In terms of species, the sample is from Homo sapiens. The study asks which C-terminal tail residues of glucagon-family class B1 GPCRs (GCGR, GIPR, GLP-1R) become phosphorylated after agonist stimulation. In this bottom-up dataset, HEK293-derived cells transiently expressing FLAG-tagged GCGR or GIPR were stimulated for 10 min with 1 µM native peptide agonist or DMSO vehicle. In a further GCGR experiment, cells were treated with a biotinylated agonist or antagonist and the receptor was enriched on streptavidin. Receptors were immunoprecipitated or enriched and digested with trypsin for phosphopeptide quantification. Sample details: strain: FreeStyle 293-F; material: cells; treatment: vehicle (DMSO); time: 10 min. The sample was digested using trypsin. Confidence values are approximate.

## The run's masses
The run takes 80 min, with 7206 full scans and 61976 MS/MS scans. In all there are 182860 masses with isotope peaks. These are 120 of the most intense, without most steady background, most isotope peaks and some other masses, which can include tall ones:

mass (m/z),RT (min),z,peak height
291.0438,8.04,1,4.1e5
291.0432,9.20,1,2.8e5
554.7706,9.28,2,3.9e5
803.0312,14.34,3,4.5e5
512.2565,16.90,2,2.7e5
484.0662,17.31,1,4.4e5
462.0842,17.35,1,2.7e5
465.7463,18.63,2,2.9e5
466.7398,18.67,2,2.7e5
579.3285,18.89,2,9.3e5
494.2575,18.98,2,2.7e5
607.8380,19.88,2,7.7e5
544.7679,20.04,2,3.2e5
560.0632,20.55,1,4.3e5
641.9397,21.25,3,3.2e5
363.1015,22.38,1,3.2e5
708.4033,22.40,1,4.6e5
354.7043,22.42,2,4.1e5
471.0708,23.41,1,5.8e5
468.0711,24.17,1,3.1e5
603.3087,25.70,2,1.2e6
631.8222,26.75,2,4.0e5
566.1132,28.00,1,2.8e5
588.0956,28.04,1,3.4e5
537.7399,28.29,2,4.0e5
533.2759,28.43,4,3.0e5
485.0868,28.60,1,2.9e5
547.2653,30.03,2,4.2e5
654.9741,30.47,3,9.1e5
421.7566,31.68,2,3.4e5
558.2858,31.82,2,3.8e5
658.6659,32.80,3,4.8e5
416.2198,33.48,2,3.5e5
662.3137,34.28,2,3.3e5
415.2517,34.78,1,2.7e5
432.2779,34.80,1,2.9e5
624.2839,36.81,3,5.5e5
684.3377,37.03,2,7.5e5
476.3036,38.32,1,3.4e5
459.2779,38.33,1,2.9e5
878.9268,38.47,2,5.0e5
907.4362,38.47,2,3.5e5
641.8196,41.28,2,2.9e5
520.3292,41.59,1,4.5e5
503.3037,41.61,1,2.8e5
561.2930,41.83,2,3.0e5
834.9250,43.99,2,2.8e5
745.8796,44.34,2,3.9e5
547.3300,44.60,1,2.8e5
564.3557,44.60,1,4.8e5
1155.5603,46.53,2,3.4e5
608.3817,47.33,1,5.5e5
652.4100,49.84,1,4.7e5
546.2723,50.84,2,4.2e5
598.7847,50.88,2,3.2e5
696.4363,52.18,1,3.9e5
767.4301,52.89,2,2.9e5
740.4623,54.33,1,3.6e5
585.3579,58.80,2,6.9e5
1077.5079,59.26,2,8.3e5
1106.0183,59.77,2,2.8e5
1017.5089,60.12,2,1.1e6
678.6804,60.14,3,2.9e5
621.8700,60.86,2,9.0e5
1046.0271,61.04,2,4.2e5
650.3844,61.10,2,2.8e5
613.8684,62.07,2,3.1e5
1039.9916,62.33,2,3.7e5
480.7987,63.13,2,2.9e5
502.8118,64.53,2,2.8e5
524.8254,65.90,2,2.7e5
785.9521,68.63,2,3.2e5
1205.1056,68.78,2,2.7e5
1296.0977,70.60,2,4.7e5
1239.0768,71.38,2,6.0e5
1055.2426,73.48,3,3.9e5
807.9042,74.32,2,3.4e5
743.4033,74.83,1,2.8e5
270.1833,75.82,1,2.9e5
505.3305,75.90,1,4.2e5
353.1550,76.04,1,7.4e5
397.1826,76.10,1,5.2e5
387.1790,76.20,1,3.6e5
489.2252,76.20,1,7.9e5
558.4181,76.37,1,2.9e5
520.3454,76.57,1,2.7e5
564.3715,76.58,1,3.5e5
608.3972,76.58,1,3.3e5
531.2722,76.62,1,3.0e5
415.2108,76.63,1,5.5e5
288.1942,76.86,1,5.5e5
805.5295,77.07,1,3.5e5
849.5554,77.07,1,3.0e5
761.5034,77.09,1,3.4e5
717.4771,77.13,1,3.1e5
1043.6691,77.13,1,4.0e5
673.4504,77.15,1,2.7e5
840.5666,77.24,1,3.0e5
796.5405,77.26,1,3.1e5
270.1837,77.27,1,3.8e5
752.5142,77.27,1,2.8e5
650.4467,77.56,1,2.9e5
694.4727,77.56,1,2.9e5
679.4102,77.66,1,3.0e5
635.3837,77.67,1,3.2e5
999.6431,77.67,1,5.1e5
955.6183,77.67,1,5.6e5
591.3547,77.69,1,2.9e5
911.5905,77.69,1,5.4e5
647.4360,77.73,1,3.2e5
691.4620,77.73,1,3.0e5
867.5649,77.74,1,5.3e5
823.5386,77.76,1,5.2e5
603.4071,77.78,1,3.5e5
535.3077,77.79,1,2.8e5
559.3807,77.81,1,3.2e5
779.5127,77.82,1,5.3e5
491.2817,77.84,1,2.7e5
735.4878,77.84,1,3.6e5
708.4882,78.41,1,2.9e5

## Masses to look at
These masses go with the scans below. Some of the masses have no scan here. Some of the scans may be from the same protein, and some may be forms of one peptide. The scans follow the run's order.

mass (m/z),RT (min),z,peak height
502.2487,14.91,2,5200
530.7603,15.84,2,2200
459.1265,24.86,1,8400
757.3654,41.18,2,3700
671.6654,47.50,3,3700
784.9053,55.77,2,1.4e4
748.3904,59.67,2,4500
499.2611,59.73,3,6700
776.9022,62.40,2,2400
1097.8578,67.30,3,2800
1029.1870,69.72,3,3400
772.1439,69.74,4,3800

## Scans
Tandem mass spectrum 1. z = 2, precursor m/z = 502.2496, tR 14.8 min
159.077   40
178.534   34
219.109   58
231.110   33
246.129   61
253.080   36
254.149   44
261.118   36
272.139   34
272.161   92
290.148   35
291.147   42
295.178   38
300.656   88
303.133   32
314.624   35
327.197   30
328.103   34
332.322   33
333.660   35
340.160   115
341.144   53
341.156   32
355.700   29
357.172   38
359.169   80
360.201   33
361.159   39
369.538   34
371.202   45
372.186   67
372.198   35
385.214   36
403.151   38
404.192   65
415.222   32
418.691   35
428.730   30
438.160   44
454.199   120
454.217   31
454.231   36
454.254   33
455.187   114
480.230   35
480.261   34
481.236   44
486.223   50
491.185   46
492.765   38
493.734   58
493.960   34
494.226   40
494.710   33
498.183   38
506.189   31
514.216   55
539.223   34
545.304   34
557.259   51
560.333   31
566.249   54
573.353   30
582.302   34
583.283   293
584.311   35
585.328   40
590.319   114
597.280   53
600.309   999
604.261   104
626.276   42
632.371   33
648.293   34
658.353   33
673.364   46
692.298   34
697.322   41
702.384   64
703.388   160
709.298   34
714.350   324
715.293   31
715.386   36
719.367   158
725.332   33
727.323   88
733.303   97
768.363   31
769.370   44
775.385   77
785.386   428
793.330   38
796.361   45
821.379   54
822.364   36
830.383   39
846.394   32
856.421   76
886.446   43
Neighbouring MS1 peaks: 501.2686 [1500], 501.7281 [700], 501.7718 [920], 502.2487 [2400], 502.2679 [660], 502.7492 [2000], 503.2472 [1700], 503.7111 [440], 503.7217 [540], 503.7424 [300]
What each peak is:
  600.309 y5
  785.386 y7
  714.350 y6
  583.283 y5-NH3
  454.199 internal NPNQ
  340.160 internal PNQ
  300.656 y5²⁺
  856.421 y8
  372.186 y3-NH3
  404.192 b4
  219.109 b2
  493.734 precursor-NH3²⁺
  597.280 b6-H2O
  486.223 y4-NH3
  371.202 y3-H2O
  697.322 y6-NH3
  290.148 b3
  272.139 b3-H2O
  725.332 b7-H2O
  768.363 y7-NH3
Peptide call: FAANPNQNK
Chance of being right: 95%

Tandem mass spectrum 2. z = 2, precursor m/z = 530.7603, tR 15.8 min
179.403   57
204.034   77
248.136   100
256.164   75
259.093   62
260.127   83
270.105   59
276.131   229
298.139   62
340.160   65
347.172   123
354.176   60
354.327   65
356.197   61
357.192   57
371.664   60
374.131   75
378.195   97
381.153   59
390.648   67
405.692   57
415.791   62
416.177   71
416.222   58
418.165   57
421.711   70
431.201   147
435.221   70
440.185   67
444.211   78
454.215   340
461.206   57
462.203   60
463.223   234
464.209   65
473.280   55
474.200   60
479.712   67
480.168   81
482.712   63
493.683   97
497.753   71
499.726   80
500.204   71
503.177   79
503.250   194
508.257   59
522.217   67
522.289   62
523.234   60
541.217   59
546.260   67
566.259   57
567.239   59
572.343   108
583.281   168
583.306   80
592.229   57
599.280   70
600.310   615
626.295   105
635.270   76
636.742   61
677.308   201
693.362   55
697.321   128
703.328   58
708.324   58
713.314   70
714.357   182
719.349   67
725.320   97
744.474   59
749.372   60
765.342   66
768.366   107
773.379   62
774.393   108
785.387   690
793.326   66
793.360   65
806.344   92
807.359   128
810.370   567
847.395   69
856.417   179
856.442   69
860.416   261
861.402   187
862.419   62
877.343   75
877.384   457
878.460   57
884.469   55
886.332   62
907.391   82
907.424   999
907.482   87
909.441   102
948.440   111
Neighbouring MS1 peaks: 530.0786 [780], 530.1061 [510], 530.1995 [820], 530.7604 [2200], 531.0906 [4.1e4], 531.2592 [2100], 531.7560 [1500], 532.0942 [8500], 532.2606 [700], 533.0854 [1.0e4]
Relative to scan 1, this peptide measures about 57.02 Da heavier. The peaks in common include scan 1's y5, y6, y7 and y8. Shifted by that mass: scan 1's b2 to 276.131, b3 to 347.172, b4 to 461.206.
What each peak is:
  785.387 y7
  600.310 y5
  276.131 b2
  503.250 y4
  714.357 y6
  856.417 y8
  583.281 y5-NH3
  697.321 y6-NH3
  347.172 b3
  768.366 y7-NH3
  248.136 a2
  340.160 internal PNQ
  354.176 internal AANP
  461.206 b4
Peptide call: (cam)-FAANPNQNK
Chance of being right: 85%

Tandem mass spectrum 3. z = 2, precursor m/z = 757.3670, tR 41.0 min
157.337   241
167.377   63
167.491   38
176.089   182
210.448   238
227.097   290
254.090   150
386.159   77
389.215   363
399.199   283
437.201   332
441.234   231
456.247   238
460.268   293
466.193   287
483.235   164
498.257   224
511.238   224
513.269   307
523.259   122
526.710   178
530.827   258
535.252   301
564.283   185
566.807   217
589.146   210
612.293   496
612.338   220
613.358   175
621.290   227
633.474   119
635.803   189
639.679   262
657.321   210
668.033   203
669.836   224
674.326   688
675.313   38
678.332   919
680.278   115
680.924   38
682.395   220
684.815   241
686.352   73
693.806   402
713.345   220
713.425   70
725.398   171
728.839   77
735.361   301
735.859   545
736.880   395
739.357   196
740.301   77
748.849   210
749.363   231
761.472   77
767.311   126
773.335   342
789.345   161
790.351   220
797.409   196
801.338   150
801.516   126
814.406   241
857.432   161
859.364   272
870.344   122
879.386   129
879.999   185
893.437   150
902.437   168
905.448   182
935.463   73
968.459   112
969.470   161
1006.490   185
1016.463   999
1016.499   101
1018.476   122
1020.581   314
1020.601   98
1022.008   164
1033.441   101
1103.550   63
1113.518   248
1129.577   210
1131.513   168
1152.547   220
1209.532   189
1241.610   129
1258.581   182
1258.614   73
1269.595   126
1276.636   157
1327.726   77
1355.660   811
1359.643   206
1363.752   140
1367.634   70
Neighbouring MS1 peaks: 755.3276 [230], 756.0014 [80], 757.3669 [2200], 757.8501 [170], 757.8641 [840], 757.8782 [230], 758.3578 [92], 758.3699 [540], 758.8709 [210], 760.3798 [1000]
What each peak is: nothing assigned
Peptide call: no confident match

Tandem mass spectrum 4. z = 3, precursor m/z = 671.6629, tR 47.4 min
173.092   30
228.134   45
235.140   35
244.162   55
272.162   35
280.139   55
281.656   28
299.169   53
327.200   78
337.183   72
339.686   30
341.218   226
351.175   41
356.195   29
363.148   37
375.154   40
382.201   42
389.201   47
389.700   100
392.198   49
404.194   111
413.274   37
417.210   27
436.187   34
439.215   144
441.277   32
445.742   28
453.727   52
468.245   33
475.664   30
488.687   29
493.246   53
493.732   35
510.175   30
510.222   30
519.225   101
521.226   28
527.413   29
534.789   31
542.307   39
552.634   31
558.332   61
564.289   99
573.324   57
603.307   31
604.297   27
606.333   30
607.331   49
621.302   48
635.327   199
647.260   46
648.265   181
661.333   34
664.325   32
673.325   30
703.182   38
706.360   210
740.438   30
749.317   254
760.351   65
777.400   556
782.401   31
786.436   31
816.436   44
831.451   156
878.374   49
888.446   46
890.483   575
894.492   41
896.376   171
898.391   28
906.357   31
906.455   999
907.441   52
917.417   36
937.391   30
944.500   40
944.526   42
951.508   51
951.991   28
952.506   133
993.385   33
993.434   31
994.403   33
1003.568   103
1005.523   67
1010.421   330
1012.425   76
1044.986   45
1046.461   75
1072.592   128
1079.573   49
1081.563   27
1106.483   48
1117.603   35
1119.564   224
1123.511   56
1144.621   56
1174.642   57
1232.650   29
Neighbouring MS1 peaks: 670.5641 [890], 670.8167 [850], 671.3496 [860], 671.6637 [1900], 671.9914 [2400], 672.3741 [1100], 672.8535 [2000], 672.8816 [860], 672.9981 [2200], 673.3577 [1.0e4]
What each peak is:
  890.483 b9
  777.400 b8
  1010.421 y8
  749.317 y6
  341.218 internal LIN
  706.360 b7
  635.327 b6
  648.265 y5
  896.376 y7
  404.194 y3
  1003.568 b10
  519.225 y4
  564.289 b5
  327.200 internal AAAL
  1123.511 y9
  244.162 y2
  299.169 b3
  493.246 b4
  878.374 y7-H2O
  607.331 a6
  1106.483 y9-NH3
  389.201 b8²⁺
  228.134 b2
  375.154 y6²⁺
  1117.603 b11
  993.385 y8-NH3
  445.742 b9²⁺
Peptide call: VQAH(cam)AAAALINFTEDC(cam)PK
Chance of being right: 60%
Other possibilities: (cam)-VQAHAAAALINFTEDC(cam)PK - 10%

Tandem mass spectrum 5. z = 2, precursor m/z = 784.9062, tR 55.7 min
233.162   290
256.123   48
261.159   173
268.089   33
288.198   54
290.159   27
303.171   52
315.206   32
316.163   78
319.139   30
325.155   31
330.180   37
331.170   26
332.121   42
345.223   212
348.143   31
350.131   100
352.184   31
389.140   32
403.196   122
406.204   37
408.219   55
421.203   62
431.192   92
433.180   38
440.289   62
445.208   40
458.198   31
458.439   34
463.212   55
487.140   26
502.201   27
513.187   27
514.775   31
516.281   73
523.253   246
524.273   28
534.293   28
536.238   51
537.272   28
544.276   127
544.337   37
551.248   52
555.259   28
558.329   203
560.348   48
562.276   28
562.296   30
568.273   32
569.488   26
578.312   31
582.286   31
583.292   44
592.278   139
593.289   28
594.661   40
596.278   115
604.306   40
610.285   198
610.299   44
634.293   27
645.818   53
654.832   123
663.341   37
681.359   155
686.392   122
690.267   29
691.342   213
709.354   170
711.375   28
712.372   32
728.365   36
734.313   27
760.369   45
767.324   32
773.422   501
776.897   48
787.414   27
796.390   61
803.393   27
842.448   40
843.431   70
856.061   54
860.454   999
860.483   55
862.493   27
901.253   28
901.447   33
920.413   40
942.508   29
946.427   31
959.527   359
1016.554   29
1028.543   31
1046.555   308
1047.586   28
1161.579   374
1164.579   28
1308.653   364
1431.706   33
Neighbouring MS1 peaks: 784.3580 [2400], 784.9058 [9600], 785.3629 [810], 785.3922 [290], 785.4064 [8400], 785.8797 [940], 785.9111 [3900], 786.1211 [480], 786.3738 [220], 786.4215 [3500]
What each peak is:
  860.454 y8
  773.422 y7
  1161.579 y11
  1308.653 y12
  959.527 y9
  1046.555 y10
  233.162 a2
  523.253 b4
  691.342 b6-H2O
  345.223 y3
  558.329 y5
  610.285 b5
  261.159 b2
  709.354 b6
  681.359 a6
  592.278 b5-H2O
  654.832 y12²⁺
  686.392 y6
  350.131 internal FDS
  843.431 y8-NH3
  796.390 b7
  288.198 y2
  645.818 y12-H2O²⁺
  332.121 internal FDS-H2O
  842.448 y8-H2O
  582.286 a5
  1028.543 y10-H2O
  514.775 y10-H2O²⁺
  942.508 y9-NH3
  711.375 y13²⁺
Peptide call: FLFDSVSSQNVGLR
Chance of being right: 99%

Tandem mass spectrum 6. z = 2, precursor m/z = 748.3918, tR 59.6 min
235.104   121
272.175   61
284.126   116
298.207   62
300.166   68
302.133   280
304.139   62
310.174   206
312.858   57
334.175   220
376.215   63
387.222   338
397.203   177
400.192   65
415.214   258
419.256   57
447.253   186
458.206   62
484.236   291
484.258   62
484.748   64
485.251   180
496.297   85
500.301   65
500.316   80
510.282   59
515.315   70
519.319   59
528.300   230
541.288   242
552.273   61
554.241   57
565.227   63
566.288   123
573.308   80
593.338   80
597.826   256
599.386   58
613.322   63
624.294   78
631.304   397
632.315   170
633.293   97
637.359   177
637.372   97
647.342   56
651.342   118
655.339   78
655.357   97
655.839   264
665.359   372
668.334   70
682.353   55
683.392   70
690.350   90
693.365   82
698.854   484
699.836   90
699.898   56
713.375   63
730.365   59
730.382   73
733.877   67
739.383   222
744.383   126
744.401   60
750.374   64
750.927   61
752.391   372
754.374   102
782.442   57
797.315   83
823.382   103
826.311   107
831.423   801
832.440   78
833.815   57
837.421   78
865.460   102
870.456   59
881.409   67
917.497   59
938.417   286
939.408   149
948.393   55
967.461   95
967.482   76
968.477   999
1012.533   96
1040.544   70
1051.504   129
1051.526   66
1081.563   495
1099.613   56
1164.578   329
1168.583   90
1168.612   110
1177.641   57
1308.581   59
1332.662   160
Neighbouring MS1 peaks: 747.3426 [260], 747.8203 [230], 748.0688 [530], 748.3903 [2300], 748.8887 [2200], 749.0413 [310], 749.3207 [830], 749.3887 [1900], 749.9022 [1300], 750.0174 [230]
What each peak is:
  968.477 y8
  831.423 y7
  1081.563 y9
  698.854 y12²⁺
  631.304 y5
  665.359 b6
  752.391 b7
  387.222 a4
  484.236 y4
  302.133 b3
  415.214 b4
  597.826 y10²⁺
  541.288 y9²⁺
  528.300 b5
  739.383 precursor-H2O²⁺
  310.174 y2
  485.251 internal HSIF
  397.203 y3
  637.359 a6
  744.383 y6
  235.104 internal FS
  284.126 b3-H2O
  1012.533 b9
  690.350 y12-NH3²⁺
  1168.583 b11-H2O
  655.339 y11²⁺
  500.301 a5
  484.748 y8²⁺
  510.282 b5-H2O
  647.342 b6-H2O
Peptide call: VSDILHSIFSSYK
Chance of being right: 99%

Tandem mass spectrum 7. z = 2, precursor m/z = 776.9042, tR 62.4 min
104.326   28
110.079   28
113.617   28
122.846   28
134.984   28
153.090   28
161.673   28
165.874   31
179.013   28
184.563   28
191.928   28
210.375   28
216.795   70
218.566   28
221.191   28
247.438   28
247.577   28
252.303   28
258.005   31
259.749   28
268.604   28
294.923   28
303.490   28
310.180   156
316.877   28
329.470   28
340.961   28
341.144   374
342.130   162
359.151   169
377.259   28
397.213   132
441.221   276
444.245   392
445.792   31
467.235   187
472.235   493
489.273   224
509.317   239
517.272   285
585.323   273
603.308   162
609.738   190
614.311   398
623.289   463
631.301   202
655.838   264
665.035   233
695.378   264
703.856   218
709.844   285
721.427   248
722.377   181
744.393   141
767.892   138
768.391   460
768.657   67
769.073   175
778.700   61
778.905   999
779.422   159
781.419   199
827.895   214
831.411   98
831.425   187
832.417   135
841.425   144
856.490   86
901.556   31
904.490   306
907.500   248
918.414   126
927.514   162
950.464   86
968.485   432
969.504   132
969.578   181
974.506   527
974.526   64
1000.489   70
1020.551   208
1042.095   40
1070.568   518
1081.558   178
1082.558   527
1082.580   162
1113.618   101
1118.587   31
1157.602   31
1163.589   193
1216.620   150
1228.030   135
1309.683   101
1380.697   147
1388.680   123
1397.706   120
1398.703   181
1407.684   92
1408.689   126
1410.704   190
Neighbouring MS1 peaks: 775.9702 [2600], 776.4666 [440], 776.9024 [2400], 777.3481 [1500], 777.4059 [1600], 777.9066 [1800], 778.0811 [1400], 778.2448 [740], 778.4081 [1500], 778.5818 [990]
Compared with scan 6, this peptide measures about 57.02 Da heavier. Recurring here: that scan's y2, y3, y5, y6, y7, y8 and y9. Shifted by that mass: scan 6's b3 to 359.151, b4 to 472.235, b5 to 585.323, b6 to 722.377.
What each peak is:
  472.235 b4
  768.391 precursor-NH3²⁺
  968.485 y8
  444.245 a4
  341.144 b3-H2O
  904.490 b8-H2O
  585.323 b5
  703.856 b12²⁺
  631.301 y5
  831.425 y7
  722.377 b6
  1081.558 y9
  359.151 b3
  310.180 y2
  744.393 y6
  767.892 precursor-H2O²⁺
  397.213 y3
  1388.680 b12-H2O
  1309.683 y11
  950.464 y8-H2O
Peptide call: (cam)-VSDILHSIFSSYK
Chance of being right: 75%

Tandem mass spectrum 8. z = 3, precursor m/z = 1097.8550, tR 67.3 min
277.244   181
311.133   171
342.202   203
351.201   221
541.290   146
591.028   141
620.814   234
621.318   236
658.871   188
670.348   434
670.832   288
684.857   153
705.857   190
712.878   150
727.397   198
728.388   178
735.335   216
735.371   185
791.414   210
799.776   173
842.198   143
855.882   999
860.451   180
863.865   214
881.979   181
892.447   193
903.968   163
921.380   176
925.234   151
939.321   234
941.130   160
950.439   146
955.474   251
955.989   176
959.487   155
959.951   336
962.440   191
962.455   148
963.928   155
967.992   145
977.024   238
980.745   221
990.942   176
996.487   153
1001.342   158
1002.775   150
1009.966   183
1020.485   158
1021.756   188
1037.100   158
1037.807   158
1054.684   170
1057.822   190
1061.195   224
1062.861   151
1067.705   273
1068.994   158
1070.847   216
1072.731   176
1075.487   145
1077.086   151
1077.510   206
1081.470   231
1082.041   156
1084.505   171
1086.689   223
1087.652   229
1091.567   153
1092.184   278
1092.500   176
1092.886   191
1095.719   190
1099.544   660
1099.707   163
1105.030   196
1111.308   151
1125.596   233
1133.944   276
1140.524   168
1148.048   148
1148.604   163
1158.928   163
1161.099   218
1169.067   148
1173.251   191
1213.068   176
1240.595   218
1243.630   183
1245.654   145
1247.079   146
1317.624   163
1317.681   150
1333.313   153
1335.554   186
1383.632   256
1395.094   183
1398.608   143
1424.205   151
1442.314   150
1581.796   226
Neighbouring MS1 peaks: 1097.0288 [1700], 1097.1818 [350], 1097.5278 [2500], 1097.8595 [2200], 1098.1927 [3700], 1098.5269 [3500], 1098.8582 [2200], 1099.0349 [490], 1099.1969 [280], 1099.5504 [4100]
What each peak is:
  855.882 y17²⁺
  670.348 b11²⁺
  1092.184 precursor-NH3³⁺
  955.474 b17²⁺
  621.318 b10²⁺+i
  620.814 b10²⁺
  1125.596 b9
  1581.796 b13
  351.201 y3
  735.335 y14²⁺
  791.414 b13²⁺
  1105.030 b20²⁺
  1140.524 y22²⁺
  1075.487 y21-NH3²⁺
Peptide call: YVRTDYTLLDVLEPGSSPSDPTDTGNFGFK
Chance of being right: 90%

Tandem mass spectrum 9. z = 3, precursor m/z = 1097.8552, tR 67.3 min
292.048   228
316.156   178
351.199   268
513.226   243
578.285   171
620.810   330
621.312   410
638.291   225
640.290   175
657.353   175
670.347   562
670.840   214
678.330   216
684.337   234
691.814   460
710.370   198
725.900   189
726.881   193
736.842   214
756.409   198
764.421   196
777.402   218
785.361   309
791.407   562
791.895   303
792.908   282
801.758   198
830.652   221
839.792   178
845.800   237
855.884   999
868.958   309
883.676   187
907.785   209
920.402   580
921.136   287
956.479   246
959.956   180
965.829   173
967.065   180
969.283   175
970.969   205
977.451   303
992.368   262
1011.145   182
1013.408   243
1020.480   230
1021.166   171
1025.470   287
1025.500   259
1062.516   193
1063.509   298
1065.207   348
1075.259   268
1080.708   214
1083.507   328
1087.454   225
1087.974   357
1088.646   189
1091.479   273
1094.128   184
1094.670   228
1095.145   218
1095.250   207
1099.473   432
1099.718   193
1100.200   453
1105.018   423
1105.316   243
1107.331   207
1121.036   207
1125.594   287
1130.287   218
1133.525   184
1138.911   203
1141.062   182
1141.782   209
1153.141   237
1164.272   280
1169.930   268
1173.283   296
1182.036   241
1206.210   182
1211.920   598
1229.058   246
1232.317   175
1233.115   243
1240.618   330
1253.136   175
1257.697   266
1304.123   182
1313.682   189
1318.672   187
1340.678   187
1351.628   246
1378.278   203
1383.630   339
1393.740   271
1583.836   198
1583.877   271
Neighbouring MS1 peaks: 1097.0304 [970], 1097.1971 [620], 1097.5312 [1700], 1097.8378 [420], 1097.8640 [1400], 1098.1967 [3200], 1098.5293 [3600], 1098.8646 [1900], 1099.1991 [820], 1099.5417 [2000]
Same precursor as scan 8 and at about the same time. The peaks in common include that scan's b9, b10²⁺, b11²⁺, b13²⁺, b20²⁺, y3 and y17²⁺.
What each peak is:
  855.884 y17²⁺
  920.402 y18²⁺
  670.347 b11²⁺
  791.407 b13²⁺
  691.814 y13²⁺
  1105.018 b20²⁺
  621.312 b10²⁺+i
  620.810 b10²⁺
  1240.618 b10
  1083.507 y10
  1125.594 b9
  351.199 y3
  513.226 internal PGSSPS
  726.881 b12²⁺
Peptide call: YVRTDYTLLDVLEPGSSPSDPTDTGNFGFK
Chance of being right: 90%

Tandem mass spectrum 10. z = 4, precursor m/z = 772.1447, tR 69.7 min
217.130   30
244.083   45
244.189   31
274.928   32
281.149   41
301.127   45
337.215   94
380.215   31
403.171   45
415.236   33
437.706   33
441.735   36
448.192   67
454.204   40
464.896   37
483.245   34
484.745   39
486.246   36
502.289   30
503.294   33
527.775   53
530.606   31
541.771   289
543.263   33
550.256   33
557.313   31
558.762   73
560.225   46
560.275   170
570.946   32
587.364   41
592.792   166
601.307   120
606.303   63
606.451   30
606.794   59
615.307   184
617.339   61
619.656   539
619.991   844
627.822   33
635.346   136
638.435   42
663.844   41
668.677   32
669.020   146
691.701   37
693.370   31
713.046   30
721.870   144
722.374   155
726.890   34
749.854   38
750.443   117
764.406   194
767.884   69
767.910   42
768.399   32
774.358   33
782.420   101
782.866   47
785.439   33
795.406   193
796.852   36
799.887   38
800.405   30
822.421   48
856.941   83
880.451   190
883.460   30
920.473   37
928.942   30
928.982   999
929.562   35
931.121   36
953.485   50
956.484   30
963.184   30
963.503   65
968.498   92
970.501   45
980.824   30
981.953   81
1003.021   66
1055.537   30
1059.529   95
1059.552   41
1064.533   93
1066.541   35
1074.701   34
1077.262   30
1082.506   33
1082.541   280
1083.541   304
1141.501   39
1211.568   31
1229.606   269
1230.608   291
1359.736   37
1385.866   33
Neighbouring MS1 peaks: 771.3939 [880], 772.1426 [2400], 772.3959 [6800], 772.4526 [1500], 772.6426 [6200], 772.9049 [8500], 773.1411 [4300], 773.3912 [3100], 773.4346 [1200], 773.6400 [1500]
What each peak is:
  928.982 y16²⁺
  619.991 y16³⁺+i
  619.656 y16³⁺
  1083.541 b9+i
  1230.608 b10+i
  541.771 b9²⁺
  1082.541 b9
  1229.606 b10
  764.406 b7-H2O
  795.406 y13²⁺
  880.451 y15²⁺
  615.307 b10²⁺
  722.374 y12²⁺+i
  721.870 y12²⁺
  635.346 b6
  750.443 y6
  782.420 b7
  1064.533 b9-H2O
  968.498 b8
  767.884 precursor-NH3⁴⁺
  606.303 b10-H2O²⁺
  617.339 b6-H2O
  606.794 b10-NH3²⁺
  822.421 b14²⁺
  301.127 internal WN
  663.844 b11²⁺
  1059.552 y18²⁺
  484.745 b8²⁺
  920.473 y16-NH3²⁺
  415.236 internal FPGI
  627.822 y10-NH3²⁺
  668.677 y17³⁺
  693.370 y11²⁺
  530.606 y13³⁺
Peptide call: EAALHIFWNFPGIFGNQQQHYLDVIK
Chance of being right: 90%

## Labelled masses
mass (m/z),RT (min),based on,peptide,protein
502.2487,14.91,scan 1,FAANPNQNK,ELAVL1
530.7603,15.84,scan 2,(cam)-FAANPNQNK,ELAVL1
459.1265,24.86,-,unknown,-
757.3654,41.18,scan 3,unknown,-
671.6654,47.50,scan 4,VQAH(cam)AAAALINFTEDC(cam)PK (uncertain),"IPO5, if the peptide is right"
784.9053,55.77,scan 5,FLFDSVSSQNVGLR,IPO5
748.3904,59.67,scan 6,VSDILHSIFSSYK,IPO5
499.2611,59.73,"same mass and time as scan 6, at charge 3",VSDILHSIFSSYK,IPO5
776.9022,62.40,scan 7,(cam)-VSDILHSIFSSYK (uncertain),"IPO5, if the peptide is right"
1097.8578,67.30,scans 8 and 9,YVRTDYTLLDVLEPGSSPSDPTDTGNFGFK,GSDMA
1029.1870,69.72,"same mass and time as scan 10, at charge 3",EAALHIFWNFPGIFGNQQQHYLDVIK,IPO5
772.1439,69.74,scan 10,EAALHIFWNFPGIFGNQQQHYLDVIK,IPO5

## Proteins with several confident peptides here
- Scans 5, 6 and 10: 3 peptides of Importin-5 (IPO5, O00410). These scans cover residues 135-174 and 842-854 of its 1097 residues. Scans 4 and 7 may belong here too.